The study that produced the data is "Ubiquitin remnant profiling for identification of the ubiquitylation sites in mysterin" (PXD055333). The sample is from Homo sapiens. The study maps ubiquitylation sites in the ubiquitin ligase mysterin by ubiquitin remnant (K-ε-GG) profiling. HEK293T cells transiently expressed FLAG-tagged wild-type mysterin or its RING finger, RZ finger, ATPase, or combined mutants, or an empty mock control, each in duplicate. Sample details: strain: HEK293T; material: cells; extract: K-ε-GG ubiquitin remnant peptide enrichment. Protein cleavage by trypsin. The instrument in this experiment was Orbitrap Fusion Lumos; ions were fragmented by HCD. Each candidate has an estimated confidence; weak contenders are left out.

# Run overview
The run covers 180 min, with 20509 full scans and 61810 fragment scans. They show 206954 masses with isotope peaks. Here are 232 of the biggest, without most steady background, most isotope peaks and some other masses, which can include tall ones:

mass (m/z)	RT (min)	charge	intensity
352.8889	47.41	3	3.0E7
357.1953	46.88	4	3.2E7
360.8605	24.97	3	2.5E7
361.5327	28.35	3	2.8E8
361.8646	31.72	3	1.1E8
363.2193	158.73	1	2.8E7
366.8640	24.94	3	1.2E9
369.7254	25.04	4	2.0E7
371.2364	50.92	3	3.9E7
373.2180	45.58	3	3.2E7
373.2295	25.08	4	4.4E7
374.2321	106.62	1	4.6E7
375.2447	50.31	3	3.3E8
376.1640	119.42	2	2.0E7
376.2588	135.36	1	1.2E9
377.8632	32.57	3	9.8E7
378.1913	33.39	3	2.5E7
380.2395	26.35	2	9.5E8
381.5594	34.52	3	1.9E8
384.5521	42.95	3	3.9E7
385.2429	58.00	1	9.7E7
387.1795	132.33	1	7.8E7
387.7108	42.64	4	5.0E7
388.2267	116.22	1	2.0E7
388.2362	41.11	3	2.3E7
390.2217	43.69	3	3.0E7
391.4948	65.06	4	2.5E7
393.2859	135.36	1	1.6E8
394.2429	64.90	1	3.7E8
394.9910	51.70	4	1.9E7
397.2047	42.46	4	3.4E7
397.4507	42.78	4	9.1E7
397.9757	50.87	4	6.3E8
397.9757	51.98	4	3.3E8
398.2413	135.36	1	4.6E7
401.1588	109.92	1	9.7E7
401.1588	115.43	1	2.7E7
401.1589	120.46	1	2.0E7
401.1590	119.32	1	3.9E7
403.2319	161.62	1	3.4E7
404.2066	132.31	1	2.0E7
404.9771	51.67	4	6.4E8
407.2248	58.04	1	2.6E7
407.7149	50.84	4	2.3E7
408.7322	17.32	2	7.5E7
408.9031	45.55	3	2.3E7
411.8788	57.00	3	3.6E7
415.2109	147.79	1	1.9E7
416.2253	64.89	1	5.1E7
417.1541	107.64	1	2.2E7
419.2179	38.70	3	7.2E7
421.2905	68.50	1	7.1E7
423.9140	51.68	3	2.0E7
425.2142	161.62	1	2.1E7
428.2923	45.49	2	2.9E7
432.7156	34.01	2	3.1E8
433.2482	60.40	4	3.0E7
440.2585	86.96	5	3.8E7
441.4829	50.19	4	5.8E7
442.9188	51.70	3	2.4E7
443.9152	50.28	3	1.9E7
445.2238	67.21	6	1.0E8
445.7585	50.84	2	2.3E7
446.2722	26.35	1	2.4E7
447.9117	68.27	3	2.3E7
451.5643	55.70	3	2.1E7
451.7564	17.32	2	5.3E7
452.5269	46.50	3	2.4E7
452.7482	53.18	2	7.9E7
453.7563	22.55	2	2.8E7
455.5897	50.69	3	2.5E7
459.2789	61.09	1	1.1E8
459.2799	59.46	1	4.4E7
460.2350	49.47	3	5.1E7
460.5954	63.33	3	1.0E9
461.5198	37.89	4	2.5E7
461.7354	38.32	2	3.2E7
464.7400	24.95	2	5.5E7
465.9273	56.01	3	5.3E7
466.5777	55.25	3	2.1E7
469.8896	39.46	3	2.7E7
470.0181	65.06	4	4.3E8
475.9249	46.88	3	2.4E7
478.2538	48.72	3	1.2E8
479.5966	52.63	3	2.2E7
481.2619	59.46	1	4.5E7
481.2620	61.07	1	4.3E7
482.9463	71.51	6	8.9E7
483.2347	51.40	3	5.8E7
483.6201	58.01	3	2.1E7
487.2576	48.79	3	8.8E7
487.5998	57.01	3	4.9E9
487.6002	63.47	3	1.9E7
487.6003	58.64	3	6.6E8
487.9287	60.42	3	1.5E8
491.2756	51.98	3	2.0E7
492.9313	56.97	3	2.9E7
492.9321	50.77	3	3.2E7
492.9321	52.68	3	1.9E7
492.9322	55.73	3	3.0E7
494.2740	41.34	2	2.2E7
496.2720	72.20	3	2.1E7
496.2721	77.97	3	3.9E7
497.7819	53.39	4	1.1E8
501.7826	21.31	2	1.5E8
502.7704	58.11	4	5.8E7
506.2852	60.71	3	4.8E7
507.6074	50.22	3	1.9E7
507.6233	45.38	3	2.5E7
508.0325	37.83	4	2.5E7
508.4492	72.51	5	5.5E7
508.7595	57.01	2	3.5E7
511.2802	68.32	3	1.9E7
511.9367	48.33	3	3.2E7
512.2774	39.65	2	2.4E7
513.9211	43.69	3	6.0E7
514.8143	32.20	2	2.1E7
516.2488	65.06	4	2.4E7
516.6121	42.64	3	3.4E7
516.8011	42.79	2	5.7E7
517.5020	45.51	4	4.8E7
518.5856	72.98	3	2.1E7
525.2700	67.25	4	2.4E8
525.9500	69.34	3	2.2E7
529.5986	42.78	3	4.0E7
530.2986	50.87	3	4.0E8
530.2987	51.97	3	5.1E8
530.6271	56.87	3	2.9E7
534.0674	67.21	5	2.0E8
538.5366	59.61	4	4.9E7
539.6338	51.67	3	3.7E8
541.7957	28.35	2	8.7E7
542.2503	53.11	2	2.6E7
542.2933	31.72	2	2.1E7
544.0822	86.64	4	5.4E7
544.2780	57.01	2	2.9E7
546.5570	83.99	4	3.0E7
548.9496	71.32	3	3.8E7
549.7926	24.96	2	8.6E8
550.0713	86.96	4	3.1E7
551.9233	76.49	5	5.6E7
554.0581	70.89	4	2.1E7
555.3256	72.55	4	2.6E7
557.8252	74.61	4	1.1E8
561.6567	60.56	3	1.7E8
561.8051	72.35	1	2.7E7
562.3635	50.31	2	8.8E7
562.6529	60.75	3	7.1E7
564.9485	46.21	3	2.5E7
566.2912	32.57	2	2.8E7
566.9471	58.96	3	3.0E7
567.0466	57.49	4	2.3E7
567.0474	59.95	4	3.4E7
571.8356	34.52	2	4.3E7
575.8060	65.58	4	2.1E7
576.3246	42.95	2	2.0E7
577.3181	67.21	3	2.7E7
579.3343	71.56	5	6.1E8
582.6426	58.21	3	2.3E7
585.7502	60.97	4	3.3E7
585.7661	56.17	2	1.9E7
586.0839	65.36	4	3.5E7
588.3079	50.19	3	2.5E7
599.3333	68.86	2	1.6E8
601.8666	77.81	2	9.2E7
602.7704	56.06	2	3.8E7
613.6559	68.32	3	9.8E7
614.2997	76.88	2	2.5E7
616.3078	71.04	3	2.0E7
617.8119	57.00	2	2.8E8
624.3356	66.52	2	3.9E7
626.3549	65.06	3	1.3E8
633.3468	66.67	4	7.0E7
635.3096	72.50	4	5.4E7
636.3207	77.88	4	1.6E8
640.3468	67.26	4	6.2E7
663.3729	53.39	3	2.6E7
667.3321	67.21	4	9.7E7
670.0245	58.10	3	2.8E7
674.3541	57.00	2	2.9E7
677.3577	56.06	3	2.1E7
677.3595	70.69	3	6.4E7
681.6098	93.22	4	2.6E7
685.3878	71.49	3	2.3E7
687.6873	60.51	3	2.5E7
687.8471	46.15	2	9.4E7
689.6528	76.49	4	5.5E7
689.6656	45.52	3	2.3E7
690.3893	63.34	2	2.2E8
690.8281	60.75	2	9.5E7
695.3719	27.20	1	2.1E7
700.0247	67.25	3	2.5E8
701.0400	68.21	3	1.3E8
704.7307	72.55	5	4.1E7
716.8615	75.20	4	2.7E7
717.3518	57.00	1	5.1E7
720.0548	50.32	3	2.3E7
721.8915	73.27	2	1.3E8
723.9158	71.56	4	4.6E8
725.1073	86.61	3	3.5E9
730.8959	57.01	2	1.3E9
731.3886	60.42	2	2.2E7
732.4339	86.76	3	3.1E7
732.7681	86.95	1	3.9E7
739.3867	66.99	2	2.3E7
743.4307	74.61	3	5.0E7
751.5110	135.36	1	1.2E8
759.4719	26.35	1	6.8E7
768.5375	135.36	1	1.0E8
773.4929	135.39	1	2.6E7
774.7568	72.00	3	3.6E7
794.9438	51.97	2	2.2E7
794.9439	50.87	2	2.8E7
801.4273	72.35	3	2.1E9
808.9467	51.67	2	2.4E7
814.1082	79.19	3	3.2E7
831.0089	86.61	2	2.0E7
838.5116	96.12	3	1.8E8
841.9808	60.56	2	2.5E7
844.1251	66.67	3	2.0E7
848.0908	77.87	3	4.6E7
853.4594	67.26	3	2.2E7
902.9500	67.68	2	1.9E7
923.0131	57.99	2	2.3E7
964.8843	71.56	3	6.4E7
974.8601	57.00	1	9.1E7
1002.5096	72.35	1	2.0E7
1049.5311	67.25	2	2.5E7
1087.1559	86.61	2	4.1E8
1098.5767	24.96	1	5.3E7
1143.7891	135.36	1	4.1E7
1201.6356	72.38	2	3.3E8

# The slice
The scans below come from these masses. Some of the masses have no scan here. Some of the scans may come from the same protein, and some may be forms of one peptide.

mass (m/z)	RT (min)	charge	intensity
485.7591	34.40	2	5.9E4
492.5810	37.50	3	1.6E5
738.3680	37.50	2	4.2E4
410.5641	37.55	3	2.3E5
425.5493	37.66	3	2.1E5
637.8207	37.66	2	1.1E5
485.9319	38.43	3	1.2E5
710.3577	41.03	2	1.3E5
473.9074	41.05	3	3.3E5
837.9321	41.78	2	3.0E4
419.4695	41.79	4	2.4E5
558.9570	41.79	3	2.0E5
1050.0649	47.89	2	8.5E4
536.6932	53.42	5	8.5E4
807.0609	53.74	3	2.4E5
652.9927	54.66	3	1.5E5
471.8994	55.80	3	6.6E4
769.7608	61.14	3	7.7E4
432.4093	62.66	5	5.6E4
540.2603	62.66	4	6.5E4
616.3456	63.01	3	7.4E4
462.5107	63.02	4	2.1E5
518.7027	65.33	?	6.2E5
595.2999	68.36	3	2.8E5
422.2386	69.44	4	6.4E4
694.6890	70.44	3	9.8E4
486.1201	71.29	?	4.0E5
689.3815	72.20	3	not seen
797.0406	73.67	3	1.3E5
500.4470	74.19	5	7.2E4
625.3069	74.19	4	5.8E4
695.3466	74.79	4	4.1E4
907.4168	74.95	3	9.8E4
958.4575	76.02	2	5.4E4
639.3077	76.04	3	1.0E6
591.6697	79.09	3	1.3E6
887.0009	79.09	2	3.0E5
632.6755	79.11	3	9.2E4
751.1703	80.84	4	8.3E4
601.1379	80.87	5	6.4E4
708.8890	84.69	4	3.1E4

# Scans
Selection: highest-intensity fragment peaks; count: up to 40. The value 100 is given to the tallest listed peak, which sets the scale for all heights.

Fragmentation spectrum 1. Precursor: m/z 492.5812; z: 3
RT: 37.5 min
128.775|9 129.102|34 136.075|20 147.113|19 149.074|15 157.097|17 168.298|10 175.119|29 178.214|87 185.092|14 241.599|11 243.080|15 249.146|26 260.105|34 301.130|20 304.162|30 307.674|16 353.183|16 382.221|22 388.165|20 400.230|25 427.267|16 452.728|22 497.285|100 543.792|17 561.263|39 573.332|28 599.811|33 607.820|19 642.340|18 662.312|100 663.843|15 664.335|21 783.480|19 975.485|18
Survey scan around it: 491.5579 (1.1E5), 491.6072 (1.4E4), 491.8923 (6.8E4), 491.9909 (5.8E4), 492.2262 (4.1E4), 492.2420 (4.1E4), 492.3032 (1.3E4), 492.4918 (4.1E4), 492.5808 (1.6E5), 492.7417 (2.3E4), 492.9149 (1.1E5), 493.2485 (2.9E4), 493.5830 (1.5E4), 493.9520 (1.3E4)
Leading candidate: MQQLAK[GG]TQEER
Est. probability: 0.99
Source protein: Heat shock protein 75 kDa, mitochondrial (TRAP1, Q12931)
Peak identities: 175.119 = y1 | 243.080 = b2-NH3 | 260.105 = b2 | 304.162 = y2 | 388.165 = b3 | 427.267 = internal LAK[GG] | 452.728 = y6++ | 561.263 = y4 | 599.811 = y9-H2O++ | 662.312 = y5 | 663.843 = y10-H2O++ | 664.335 = y10-NH3++ | 975.485 = y7

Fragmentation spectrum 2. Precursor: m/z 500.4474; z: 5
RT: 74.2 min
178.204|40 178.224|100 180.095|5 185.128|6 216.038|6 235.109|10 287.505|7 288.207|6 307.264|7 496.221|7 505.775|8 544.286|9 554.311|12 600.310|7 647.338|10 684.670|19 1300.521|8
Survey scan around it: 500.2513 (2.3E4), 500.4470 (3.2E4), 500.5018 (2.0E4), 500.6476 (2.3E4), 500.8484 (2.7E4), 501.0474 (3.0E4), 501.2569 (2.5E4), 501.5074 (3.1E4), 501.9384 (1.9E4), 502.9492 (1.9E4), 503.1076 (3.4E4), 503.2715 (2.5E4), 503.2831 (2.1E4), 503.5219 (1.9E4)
Leading candidate: LADFGFAQHMSPWDEK[GG]HVLR
Est. probability: 0.90
Source protein: Serine/threonine-protein kinase ULK3 (ULK3, Q6PHR2)
Peak identities: 185.128 = b2 | 288.207 = y2 | 505.775 = y7++ | 647.338 = y9++ | 684.670 = y16+++

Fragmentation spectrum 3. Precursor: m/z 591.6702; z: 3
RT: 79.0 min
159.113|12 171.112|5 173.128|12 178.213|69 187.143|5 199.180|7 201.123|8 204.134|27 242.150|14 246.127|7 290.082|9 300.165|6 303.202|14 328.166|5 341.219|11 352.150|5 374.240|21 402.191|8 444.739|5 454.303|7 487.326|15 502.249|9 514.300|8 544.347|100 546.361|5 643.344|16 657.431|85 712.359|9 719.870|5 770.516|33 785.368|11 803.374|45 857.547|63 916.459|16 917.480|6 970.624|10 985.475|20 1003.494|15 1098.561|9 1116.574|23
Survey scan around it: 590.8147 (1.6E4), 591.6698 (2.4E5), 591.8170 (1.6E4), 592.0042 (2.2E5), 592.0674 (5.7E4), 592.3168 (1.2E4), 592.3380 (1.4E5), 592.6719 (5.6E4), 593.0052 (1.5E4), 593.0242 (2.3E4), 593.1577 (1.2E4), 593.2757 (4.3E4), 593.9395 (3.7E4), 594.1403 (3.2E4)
Leading candidate: GK[GG]TIEC[Carbamidomethyl]ISLIGLAVGK
Est. probability: 0.99
Source protein: Importin-5 (IPO5, O00410)
Peak identities: 171.112 = internal IG | 173.128 = internal IS-CO | 201.123 = internal IS | 204.134 = y2 | 242.150 = internal GLA | 290.082 = internal EC[Carbamidomethyl] | 300.165 = b2 | 303.202 = y3 | 341.219 = internal GLAV | 374.240 = y4 | 402.191 = b6++ | 487.326 = y5 | 502.249 = b8++ | 514.300 = b4 | 544.347 = y6 | 643.344 = b5 | 657.431 = y7 | 770.516 = y8 | 785.368 = b6-H2O | 803.374 = b6 | 857.547 = y9 | 916.459 = b7 | 970.624 = y10 | 985.475 = b8-H2O | 1003.494 = b8 | 1098.561 = b9-H2O | 1116.574 = b9

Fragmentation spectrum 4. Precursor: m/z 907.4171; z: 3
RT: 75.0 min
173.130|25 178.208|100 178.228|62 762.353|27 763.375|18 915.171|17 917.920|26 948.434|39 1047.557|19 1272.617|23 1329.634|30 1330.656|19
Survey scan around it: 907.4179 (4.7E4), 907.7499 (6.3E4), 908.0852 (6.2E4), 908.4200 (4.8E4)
Leading candidate: SLGTC[Carbamidomethyl]QDC[Carbamidomethyl]K[GG]VQGPNLWAC[Carbamidomethyl]LENR
Est. probability: 0.60
Close rivals: none of these 0.40
Source protein: Ubiquitin carboxyl-terminal hydrolase 33 (USP33, Q8TEY7), if the peptide is right
Peak identities: 173.130 = a2 | 762.353 = y6 | 948.434 = y7 | 1272.617 = y10 | 1329.634 = y11

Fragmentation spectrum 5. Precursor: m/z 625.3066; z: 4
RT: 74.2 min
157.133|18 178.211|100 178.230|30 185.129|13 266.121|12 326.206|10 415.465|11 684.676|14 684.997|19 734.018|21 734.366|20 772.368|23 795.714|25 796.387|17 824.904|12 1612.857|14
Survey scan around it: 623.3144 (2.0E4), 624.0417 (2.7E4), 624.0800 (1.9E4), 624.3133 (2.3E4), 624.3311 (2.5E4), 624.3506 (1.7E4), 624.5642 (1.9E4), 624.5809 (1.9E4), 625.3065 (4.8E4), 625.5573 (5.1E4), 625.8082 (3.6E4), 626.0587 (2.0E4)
Leading candidate: LADFGFAQHMSPWDEK[GG]HVLR
Est. probability: 0.60
Close rivals: none of these 0.40
Source protein: Serine/threonine-protein kinase ULK3 (ULK3, Q6PHR2), if the peptide is right
Peak identities: 157.133 = a2 | 185.129 = b2 | 684.676 = y16+++ | 795.714 = y19+++ | 824.904 = y12++

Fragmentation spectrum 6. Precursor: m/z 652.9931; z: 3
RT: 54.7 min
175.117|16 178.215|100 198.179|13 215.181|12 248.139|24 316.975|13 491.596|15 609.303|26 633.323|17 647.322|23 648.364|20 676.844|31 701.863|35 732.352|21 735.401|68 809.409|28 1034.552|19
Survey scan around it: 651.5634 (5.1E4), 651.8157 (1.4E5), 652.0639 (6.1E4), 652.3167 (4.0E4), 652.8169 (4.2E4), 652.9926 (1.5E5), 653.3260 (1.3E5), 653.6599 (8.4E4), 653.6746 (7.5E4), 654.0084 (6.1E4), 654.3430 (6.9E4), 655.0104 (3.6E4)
Leading candidate: QFSLESGSSGK[GG]SSSSLVR
Est. probability: 0.90
Source protein: Fibroblast growth factor receptor 4 (FGFR4, P22455)
Peak identities: 175.117 = y1 | 248.139 = a2 | 633.323 = y12++ | 647.322 = parent-NH3+++ | 648.364 = y6 | 676.844 = y13++ | 732.352 = y14-H2O++ | 735.401 = y7 | 1034.552 = y9

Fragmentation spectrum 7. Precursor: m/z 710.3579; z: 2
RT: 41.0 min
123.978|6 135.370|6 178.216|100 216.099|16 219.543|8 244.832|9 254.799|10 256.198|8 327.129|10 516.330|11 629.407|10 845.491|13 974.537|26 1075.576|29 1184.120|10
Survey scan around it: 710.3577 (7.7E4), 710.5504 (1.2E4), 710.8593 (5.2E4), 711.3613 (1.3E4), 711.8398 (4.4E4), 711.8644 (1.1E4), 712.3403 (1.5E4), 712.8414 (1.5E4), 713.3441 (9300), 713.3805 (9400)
Leading candidate: NTETEESLVK[GG]R
Est. probability: 0.99
Source protein: Guanylate kinase (GUK1, Q16774)
Peak identities: 216.099 = b2 | 327.129 = b3-H2O | 516.330 = y3 | 629.407 = y4 | 845.491 = y6 | 974.537 = y7 | 1075.576 = y8

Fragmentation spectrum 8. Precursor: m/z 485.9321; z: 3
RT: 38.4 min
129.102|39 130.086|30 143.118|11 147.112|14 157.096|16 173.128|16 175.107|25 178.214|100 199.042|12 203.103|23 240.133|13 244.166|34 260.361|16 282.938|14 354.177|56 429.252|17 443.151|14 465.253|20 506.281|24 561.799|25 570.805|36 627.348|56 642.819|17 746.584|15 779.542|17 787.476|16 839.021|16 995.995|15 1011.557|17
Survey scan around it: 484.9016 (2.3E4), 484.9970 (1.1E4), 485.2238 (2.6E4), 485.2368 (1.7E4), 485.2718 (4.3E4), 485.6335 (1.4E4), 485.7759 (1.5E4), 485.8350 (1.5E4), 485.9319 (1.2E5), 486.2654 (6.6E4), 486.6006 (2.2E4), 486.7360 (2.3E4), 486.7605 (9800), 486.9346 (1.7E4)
Leading candidate: TTIESHTK[GG]SLPK
Est. probability: 0.99
Source protein: Nuclear pore complex protein Nup214 (NUP214, P35658)
Peak identities: 129.102 = y1-H2O | 130.086 = y1-NH3 | 147.112 = y1 | 175.107 = a2 | 203.103 = b2 | 244.166 = y2 | 506.281 = y8++ | 561.799 = y9-H2O++ | 570.805 = y9++ | 627.348 = y10++ | 787.476 = y6 | 1011.557 = y8

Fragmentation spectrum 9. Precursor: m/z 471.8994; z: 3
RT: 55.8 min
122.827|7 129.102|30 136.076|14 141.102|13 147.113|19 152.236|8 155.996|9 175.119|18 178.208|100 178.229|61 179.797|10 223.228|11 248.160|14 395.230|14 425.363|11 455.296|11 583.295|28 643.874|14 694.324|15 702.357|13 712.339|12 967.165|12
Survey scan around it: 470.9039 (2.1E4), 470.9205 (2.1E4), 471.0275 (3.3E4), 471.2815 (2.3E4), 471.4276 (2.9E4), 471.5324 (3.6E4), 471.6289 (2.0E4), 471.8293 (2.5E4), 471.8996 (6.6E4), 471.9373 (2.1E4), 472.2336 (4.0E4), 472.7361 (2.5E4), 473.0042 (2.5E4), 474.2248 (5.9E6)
Leading candidate: APK[GG]SGFEGMFTK
Est. probability: 0.90
Source protein: E3 SUMO-protein ligase RanBP2 (RANBP2, P49792)
Peak identities: 129.102 = y1-H2O | 141.102 = a2 | 147.113 = y1 | 248.160 = y2 | 395.230 = y3 | 583.295 = y5 | 694.324 = y6-H2O | 702.357 = b6 | 712.339 = y6

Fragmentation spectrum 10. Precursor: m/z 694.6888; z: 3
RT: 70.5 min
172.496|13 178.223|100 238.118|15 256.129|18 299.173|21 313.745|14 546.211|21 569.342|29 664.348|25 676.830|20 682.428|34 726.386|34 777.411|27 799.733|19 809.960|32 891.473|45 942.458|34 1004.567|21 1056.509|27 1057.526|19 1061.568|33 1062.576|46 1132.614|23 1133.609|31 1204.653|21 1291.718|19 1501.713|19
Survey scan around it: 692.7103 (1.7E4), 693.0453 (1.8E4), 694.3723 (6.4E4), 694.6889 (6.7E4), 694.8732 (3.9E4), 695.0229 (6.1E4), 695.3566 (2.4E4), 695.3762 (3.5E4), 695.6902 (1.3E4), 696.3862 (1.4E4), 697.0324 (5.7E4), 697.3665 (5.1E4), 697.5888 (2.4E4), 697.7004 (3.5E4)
Leading candidate: AK[GG]GVVIGTGENSEFGEVFK
Est. probability: 0.90
Source protein: Calcium-transporting ATPase type 2C member 1 (ATP2C1, P98194)
Peak identities: 569.342 = b5 | 682.428 = b6 | 726.386 = y6 | 942.458 = y8 | 1056.509 = y9

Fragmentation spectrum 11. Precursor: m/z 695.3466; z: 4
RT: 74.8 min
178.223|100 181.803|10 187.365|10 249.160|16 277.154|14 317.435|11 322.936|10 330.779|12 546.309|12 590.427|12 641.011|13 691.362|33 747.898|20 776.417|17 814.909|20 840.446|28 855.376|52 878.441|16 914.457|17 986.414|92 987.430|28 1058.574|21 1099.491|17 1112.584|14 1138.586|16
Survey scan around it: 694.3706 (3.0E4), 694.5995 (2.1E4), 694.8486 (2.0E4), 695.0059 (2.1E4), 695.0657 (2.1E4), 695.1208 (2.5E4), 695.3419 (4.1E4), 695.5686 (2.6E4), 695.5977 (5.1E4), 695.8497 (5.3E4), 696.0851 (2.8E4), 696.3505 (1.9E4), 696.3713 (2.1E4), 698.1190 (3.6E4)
Leading candidate: IYK[GG]TTTHVPPELGQIMDSETFEK
Est. probability: 0.90
Source protein: CAAX prenyl protease 1 homolog (ZMPSTE24, O75844)
Peak identities: 249.160 = a2 | 277.154 = b2 | 691.362 = b11++ | 747.898 = b12++ | 776.417 = b13++ | 840.446 = b14++ | 855.376 = y7 | 986.414 = y8 | 1058.574 = b8 | 1099.491 = y9 | 1138.586 = b9-NH3

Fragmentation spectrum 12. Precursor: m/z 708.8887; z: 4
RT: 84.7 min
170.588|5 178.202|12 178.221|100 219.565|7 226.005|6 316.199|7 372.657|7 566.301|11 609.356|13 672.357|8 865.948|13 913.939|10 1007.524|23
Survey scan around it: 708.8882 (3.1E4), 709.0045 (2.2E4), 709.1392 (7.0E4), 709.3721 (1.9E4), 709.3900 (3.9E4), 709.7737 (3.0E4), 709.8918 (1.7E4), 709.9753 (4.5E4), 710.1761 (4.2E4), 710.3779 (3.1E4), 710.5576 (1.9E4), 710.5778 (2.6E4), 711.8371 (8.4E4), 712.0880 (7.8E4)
Leading candidate: VLAEPVPLPADPMELK[GG]NLEYRPVK
Est. probability: 0.55
Close rivals: VLAEPVPLPADPMELKNLEYRPVK[GG] 0.05; none of these 0.40
Source protein: Surfeit locus protein 1 (SURF1, Q15526), if the peptide is right
Peak identities (top candidate): 609.356 = b6 | 1007.524 = y16++

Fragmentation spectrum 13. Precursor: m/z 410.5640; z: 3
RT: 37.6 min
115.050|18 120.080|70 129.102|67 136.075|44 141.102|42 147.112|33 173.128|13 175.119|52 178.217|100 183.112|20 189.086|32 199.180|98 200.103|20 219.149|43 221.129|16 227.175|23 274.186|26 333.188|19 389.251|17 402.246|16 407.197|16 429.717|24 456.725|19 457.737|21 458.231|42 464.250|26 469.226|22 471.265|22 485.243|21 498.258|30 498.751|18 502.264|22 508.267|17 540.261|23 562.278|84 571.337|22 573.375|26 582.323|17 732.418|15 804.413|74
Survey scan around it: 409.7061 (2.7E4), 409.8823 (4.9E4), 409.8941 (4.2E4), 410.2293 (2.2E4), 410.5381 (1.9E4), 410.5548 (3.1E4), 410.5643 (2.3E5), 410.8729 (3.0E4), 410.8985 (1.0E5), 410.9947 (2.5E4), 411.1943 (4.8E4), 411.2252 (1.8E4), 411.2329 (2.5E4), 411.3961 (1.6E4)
Leading candidate: LIAQK[GG]C[Carbamidomethyl]QVR
Est. probability: 0.90
Source protein: rRNA-processing protein UTP23 homolog (UTP23, Q9BRU9)
Peak identities: 175.119 = y1 | 199.180 = a2 | 227.175 = b2 | 274.186 = y2 | 402.246 = y3 | 458.231 = y6-NH3++ | 502.264 = y7++ | 562.278 = y4 | 804.413 = y5

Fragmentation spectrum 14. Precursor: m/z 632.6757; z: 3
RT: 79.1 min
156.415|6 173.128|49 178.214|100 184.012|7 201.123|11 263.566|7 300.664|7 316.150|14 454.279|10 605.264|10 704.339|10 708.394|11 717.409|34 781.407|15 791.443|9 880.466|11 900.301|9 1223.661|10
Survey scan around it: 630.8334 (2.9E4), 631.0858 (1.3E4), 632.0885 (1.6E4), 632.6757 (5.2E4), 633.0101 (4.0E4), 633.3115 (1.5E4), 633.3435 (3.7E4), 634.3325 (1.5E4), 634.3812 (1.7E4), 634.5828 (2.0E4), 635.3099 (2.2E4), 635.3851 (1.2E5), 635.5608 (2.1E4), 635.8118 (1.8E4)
Leading candidate: SIDFPLTK[GG]VYVVEGSK
Est. probability: 0.90
Source protein: CAAX prenyl protease 1 homolog (ZMPSTE24, O75844)
Peak identities: 173.128 = a2 | 201.123 = b2 | 316.150 = b3 | 708.394 = y12-H2O++ | 717.409 = y12++ | 781.407 = y7 | 1223.661 = y10

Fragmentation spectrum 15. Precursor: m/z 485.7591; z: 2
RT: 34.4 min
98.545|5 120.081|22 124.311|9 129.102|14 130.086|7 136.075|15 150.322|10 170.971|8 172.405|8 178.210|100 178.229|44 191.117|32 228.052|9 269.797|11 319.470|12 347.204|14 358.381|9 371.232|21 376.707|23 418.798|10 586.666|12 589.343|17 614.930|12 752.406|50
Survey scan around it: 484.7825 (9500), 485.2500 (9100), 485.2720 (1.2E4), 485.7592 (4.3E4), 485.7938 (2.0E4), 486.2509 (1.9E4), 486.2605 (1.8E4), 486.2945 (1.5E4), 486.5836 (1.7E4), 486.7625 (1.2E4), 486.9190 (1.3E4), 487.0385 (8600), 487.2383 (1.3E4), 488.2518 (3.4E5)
Leading candidate: AFYK[GG]TAR
Est. probability: 0.98
Source protein: Synaptobrevin homolog YKT6 (YKT6, O15498)
Peak identities: 120.081 = F immonium | 136.075 = Y immonium | 191.117 = a2 | 347.204 = y3 | 376.707 = y5++ | 589.343 = y4 | 752.406 = y5

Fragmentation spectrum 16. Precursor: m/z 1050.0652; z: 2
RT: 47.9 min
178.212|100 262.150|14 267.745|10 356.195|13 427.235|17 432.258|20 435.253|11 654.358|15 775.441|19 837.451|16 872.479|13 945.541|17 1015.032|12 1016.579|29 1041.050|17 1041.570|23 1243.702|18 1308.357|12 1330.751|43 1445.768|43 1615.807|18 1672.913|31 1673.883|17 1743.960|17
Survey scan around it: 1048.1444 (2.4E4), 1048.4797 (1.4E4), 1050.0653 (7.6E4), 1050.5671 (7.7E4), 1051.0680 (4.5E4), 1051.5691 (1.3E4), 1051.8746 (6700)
Leading candidate: unassigned

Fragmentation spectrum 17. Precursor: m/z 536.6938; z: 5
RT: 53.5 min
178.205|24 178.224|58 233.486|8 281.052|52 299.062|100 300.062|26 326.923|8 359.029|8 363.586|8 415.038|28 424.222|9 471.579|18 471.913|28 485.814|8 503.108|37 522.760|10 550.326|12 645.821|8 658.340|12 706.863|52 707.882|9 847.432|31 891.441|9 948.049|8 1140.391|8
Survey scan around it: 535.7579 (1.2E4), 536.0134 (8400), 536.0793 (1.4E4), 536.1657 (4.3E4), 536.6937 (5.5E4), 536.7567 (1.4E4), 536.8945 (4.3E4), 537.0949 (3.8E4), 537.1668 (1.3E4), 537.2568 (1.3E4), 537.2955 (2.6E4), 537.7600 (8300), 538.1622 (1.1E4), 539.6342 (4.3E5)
Leading candidate: SAK[GG]IVVHLHPAPPNKEPGPFQSSK
Est. probability: 0.60
Close rivals: none of these 0.40
Source protein: Vacuolar protein-sorting-associated protein 36 (VPS36, Q86VN1), if the peptide is right
Peak identities: 424.222 = y8++ | 471.579 = y13+++ | 471.913 = y13+++ iso1 | 550.326 = b9++ | 658.340 = y12++ | 706.863 = y13++ | 847.432 = y8

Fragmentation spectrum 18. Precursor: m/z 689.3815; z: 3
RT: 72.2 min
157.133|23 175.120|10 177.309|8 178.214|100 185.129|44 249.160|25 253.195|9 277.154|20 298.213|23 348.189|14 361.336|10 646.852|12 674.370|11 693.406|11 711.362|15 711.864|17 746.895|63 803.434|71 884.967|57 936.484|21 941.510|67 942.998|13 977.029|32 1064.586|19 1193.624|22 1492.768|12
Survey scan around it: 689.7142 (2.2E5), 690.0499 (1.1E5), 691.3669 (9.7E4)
Leading candidate: LALYLAEVEKQDK[GG]YLR
Est. probability: 0.99
Source protein: OTU domain-containing protein 1 (OTUD1, Q5VV17)
Peak identities: 157.133 = a2 | 175.120 = y1 | 185.129 = b2 | 249.160 = internal LY-CO | 277.154 = internal LY | 298.213 = b3 | 348.189 = internal ALY | 646.852 = y9++ | 693.406 = y4 | 746.895 = y11++ | 803.434 = y12++ | 884.967 = y13++ | 936.484 = y6 | 941.510 = y14++ | 977.029 = y15++ | 1064.586 = y7 | 1193.624 = y8 | 1492.768 = y11

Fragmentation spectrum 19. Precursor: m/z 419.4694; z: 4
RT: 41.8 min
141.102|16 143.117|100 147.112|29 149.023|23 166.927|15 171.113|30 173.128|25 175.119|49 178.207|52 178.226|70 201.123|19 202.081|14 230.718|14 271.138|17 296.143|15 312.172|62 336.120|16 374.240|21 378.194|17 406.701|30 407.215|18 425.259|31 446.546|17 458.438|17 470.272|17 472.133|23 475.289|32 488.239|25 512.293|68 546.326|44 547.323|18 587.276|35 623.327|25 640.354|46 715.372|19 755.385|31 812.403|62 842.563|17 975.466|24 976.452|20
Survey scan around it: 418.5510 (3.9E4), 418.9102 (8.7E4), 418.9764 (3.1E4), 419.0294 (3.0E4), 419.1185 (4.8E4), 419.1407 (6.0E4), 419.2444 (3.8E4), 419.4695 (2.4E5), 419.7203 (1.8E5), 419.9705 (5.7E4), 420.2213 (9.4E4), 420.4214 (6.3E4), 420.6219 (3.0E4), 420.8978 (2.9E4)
Leading candidate: AVSK[GG]TVYGDQSLHR
Est. probability: 0.99
Source protein: OTU domain-containing protein 1 (OTUD1, Q5VV17)
Peak identities: 143.117 = a2 | 171.113 = b2 | 173.128 = internal TV-CO | 175.119 = y1 | 201.123 = internal TV | 312.172 = y2 | 336.120 = internal YGD | 378.194 = y6++ | 406.701 = y7++ | 425.259 = y3 | 488.239 = y8++ | 512.293 = y4 | 623.327 = y5-NH3 | 640.354 = y5 | 755.385 = y6 | 812.403 = y7 | 975.466 = y8

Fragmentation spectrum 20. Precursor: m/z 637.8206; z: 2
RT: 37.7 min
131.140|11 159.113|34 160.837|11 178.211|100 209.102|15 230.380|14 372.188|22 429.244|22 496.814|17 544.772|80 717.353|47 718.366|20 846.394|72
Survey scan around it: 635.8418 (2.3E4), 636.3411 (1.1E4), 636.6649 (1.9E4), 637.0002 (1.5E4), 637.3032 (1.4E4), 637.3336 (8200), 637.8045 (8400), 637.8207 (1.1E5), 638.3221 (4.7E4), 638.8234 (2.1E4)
Leading candidate: SVK[GG]EAEDNIR
Est. probability: 0.90
Source protein: Prefoldin subunit 1 (PFDN1, O60925)
Peak identities: 159.113 = a2 | 372.188 = internal K[GG]E | 429.244 = b3 | 544.772 = y8++ | 717.353 = y6 | 846.394 = y7

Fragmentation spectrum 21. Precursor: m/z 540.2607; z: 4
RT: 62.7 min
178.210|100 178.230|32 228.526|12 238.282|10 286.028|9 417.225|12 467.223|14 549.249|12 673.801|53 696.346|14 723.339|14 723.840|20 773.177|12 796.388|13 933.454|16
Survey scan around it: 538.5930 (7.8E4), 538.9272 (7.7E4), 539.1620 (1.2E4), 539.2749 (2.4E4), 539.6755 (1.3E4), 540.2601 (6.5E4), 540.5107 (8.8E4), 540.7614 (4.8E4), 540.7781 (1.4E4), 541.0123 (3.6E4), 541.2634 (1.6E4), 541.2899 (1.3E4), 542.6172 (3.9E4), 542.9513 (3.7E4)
Leading candidate: NAK[GG]DVAVSYYHFYHMAK
Est. probability: 0.90
Source protein: Sulfotransferase 1A1 (SULT1A1, P50225) (or a close relative)
Peak identities: 467.223 = y7++ | 673.801 = y10++ | 723.339 = y11++ | 723.840 = y11++ iso1 | 796.388 = y6 | 933.454 = y7

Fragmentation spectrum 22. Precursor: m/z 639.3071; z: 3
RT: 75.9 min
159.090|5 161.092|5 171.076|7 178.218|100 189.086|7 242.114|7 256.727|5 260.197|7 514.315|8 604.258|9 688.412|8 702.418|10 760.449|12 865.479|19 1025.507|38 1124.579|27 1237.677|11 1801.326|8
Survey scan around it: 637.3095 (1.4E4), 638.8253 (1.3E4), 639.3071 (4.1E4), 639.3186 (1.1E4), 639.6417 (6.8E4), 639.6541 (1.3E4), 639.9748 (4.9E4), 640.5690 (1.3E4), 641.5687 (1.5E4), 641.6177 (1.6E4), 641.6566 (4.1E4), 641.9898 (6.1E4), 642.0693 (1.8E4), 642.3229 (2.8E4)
Leading candidate: STAC[Carbamidomethyl]QMLVC[Carbamidomethyl]YAK[GG]ELK
Est. probability: 0.99
Source protein: Importin-5 (IPO5, O00410)
Peak identities: 161.092 = a2 | 171.076 = b2-H2O | 189.086 = b2 | 242.114 = b3-H2O | 260.197 = y2 | 702.418 = y5 | 865.479 = y6 | 1025.507 = y7 | 1124.579 = y8 | 1237.677 = y9

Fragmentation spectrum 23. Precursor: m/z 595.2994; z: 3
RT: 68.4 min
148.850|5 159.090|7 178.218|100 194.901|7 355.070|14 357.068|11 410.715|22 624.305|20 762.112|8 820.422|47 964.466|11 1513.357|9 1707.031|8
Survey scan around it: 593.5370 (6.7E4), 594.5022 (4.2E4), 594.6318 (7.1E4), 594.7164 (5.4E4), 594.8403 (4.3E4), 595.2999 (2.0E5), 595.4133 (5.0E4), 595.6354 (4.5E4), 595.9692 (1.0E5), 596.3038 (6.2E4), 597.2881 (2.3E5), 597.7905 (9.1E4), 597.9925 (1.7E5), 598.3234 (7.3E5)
Leading candidate: STK[GG]EGFSIPVSADGFK
Est. probability: 0.60
Close rivals: none of these 0.40
Source protein: E3 SUMO-protein ligase RanBP2 (RANBP2, P49792) (or a close relative), if the peptide is right
Peak identities: 410.715 = y8++ | 624.305 = y6 | 820.422 = y8 | 964.466 = b8

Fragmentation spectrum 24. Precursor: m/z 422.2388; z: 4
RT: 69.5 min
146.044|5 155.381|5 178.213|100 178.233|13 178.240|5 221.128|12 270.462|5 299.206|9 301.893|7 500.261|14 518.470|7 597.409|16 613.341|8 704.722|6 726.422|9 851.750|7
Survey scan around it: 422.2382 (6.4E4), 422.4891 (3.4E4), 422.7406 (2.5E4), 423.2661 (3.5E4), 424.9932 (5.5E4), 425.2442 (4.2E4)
Leading candidate: IK[GG]FDAGTLLLSTHR
Est. probability: 0.60
Close rivals: none of these 0.40
Source protein: Vacuolar protein-sorting-associated protein 36 (VPS36, Q86VN1), if the peptide is right
Peak identities: 500.261 = y4 | 613.341 = y5 | 726.422 = y6

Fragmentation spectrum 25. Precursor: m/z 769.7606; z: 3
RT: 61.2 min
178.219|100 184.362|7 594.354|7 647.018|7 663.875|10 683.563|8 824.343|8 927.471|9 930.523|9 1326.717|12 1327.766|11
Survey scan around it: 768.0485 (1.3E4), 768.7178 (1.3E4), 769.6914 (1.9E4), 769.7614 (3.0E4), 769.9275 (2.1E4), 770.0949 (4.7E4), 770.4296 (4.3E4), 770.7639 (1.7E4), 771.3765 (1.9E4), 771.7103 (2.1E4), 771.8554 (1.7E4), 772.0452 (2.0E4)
Leading candidate: GSLGQGTAPVLPGK[GG]TGPTVTQVK
Est. probability: 0.55
Close rivals: none of these 0.45
Source protein: Treacle protein (TCOF1, Q13428), if the peptide is right
Peak identities: 663.875 = y12++ | 930.523 = y9 | 1326.717 = y12

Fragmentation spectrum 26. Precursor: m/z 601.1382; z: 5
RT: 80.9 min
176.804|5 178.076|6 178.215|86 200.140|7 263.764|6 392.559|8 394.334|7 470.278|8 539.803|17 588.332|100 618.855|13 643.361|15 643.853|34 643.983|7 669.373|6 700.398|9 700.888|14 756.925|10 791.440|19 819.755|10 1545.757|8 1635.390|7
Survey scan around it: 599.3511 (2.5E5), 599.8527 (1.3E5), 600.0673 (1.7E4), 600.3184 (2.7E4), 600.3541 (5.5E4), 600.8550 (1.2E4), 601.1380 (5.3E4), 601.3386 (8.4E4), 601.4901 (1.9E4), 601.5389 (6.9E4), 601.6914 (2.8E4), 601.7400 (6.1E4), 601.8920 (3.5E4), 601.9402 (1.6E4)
Leading candidate: NIK[GG]ATDLRPIYISVQPPSLHVLEQR
Est. probability: 0.90
Source protein: Guanylate kinase (GUK1, Q16774)
Peak identities: 200.140 = a2 | 392.559 = y10+++ | 470.278 = b3 | 539.803 = y9++ | 588.332 = y10++ | 618.855 = b10++ | 643.361 = y11-H2O++ | 643.853 = y11-NH3++ | 700.398 = b11++ | 756.925 = b12++ | 791.440 = b13-H2O++

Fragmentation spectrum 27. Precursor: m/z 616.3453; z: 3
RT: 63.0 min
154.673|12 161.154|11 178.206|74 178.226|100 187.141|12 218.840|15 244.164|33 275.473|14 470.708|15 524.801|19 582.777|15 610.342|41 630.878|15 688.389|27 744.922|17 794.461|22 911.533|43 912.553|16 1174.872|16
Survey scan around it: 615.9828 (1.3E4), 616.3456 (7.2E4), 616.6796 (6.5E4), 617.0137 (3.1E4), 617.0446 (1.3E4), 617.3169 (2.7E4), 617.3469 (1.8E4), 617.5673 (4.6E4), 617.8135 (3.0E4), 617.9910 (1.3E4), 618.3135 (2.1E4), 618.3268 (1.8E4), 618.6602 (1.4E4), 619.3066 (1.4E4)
Leading candidate: QMVIDVLHPGK[GG]ATVPK
Est. probability: 0.85
Close rivals: none of these 0.15
Source protein: Small ribosomal subunit protein eS24 (RPS24, P62847)
Peak identities: 244.164 = y2 | 524.801 = y9++ | 610.342 = parent-H2O+++ | 630.878 = y11++ | 688.389 = y12++ | 744.922 = y13++ | 794.461 = y14++ | 911.533 = y8

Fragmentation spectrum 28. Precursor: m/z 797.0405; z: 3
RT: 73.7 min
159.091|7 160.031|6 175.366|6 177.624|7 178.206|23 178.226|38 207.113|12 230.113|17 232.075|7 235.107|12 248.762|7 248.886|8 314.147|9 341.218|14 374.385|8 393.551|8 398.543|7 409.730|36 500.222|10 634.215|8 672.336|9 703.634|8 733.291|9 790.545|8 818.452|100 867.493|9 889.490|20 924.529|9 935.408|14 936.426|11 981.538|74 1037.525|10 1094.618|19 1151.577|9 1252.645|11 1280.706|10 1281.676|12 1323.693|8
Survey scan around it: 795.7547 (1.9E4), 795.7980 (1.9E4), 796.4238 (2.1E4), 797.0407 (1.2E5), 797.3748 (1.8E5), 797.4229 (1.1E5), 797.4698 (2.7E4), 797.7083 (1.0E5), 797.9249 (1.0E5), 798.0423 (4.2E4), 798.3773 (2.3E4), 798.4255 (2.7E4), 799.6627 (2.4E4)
Leading candidate: YAAC[Carbamidomethyl]NAVGQMATDFAPGFQK[GG]K
Est. probability: 0.65
Close rivals: YAAC[Carbamidomethyl]NAVGQMATDFAPGFQKK[GG] 0.25
Source protein: Importin-5 (IPO5, O00410)
Peak identities (top candidate): 207.113 = a2 | 235.107 = b2 | 409.730 = y6++ | 733.291 = b7-NH3 | 818.452 = y6 | 889.490 = y7 | 935.408 = b9 | 1151.577 = y9 | 1252.645 = y10 | 1323.693 = y11
Likely interfering peptide: GGAGAWLGGPAASLSPPK, charge 2, m/z 797.42; its peaks: 314.147 = b5 | 341.218 = y3 | 500.222 = b6 | 867.493 = y9 | 981.538 = y11 | 1094.618 = y12 | 1280.706 = y13

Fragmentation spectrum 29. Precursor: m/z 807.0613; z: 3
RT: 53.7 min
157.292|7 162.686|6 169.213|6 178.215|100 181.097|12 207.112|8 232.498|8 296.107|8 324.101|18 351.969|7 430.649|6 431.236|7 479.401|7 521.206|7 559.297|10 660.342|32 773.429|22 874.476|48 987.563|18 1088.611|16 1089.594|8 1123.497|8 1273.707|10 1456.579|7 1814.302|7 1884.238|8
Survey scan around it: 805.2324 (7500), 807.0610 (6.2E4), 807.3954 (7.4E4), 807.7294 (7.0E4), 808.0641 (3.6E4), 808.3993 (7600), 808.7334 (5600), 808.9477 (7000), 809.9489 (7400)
Leading candidate: YC[Carbamidomethyl]TTYQSK[GG]GQTLTLTQQQR
Est. probability: 0.99
Source protein: Calcium-transporting ATPase type 2C member 1 (ATP2C1, P98194)
Peak identities: 296.107 = a2 | 324.101 = b2 | 431.236 = y3 | 559.297 = y4 | 660.342 = y5 | 773.429 = y6 | 874.476 = y7 | 987.563 = y8 | 1088.611 = y9

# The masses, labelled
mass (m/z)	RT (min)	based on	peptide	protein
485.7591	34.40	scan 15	AFYK[GG]TAR	YKT6
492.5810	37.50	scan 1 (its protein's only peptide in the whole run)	MQQLAK[GG]TQEER	TRAP1 (rests on one peptide)
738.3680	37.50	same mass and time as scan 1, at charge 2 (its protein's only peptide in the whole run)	MQQLAK[GG]TQEER	TRAP1 (rests on one peptide)
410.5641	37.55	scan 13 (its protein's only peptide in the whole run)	LIAQK[GG]C[Carbamidomethyl]QVR	UTP23 (rests on one peptide)
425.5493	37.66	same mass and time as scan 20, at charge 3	SVK[GG]EAEDNIR	PFDN1
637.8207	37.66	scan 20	SVK[GG]EAEDNIR	PFDN1
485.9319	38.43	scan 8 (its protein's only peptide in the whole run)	TTIESHTK[GG]SLPK	NUP214 (rests on one peptide)
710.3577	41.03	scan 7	NTETEESLVK[GG]R	GUK1
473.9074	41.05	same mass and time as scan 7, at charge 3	NTETEESLVK[GG]R	GUK1
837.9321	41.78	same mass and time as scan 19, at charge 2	AVSK[GG]TVYGDQSLHR	OTUD1
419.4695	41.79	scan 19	AVSK[GG]TVYGDQSLHR	OTUD1
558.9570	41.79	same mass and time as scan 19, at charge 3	AVSK[GG]TVYGDQSLHR	OTUD1
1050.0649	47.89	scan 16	unknown	-
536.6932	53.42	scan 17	SAK[GG]IVVHLHPAPPNKEPGPFQSSK (uncertain)	VPS36, if the peptide is right
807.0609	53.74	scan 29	YC[Carbamidomethyl]TTYQSK[GG]GQTLTLTQQQR	ATP2C1
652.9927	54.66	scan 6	QFSLESGSSGK[GG]SSSSLVR	FGFR4
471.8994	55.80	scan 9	APK[GG]SGFEGMFTK	RANBP2
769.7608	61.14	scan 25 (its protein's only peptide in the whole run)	GSLGQGTAPVLPGK[GG]TGPTVTQVK (uncertain)	TCOF1, if the peptide is right (rests on one peptide)
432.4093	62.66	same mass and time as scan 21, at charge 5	NAK[GG]DVAVSYYHFYHMAK	SULT1A1 (or a close relative)
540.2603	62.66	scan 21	NAK[GG]DVAVSYYHFYHMAK	SULT1A1 (or a close relative)
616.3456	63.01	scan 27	QMVIDVLHPGK[GG]ATVPK	RPS24
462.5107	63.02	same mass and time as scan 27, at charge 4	QMVIDVLHPGK[GG]ATVPK	RPS24
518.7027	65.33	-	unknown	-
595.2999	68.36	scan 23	STK[GG]EGFSIPVSADGFK (uncertain)	RANBP2 (or a close relative), if the peptide is right
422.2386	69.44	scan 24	IK[GG]FDAGTLLLSTHR (uncertain)	VPS36, if the peptide is right
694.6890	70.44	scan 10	AK[GG]GVVIGTGENSEFGEVFK	ATP2C1
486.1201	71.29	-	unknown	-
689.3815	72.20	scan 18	LALYLAEVEKQDK[GG]YLR	OTUD1
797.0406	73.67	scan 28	YAAC[Carbamidomethyl]NAVGQMATDFAPGFQK[GG]K (site uncertain)	IPO5
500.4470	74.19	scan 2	LADFGFAQHMSPWDEK[GG]HVLR	ULK3
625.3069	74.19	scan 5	LADFGFAQHMSPWDEK[GG]HVLR (uncertain)	ULK3, if the peptide is right
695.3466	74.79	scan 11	IYK[GG]TTTHVPPELGQIMDSETFEK	ZMPSTE24
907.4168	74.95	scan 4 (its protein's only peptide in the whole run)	SLGTC[Carbamidomethyl]QDC[Carbamidomethyl]K[GG]VQGPNLWAC[Carbamidomethyl]LENR (uncertain)	USP33, if the peptide is right (rests on one peptide)
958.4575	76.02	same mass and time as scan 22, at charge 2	STAC[Carbamidomethyl]QMLVC[Carbamidomethyl]YAK[GG]ELK	IPO5
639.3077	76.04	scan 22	STAC[Carbamidomethyl]QMLVC[Carbamidomethyl]YAK[GG]ELK	IPO5
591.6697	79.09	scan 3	GK[GG]TIEC[Carbamidomethyl]ISLIGLAVGK	IPO5
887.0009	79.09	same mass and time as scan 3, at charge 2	GK[GG]TIEC[Carbamidomethyl]ISLIGLAVGK	IPO5
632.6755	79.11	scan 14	SIDFPLTK[GG]VYVVEGSK	ZMPSTE24
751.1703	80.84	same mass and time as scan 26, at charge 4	NIK[GG]ATDLRPIYISVQPPSLHVLEQR	GUK1
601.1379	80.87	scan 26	NIK[GG]ATDLRPIYISVQPPSLHVLEQR	GUK1
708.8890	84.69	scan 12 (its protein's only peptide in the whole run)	VLAEPVPLPADPMELK[GG]NLEYRPVK (uncertain)	SURF1, if the peptide is right (rests on one peptide)

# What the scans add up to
- Scans 3, 22 and 28: 3 peptides of Importin-5 (IPO5, O00410). These scans cover residues 417-437, 555-570 and 679-693 of its 1097 residues.
- Scans 7 and 26: 2 peptides of Guanylate kinase (GUK1, Q16774). These scans cover residues 109-133 and 138-148 of its 197 residues.
- Scans 10 and 29: 2 peptides of Calcium-transporting ATPase type 2C member 1 (ATP2C1, P98194). These scans cover residues 228-246 and 489-507 of its 919 residues.
- Scans 11 and 14: 2 peptides of CAAX prenyl protease 1 homolog (ZMPSTE24, O75844). These scans cover residues 44-66 and 244-259 of its 475 residues.
- Scans 18 and 19: 2 peptides of OTU domain-containing protein 1 (OTUD1, Q5VV17). These scans cover residues 290-305 and 324-337 of its 481 residues.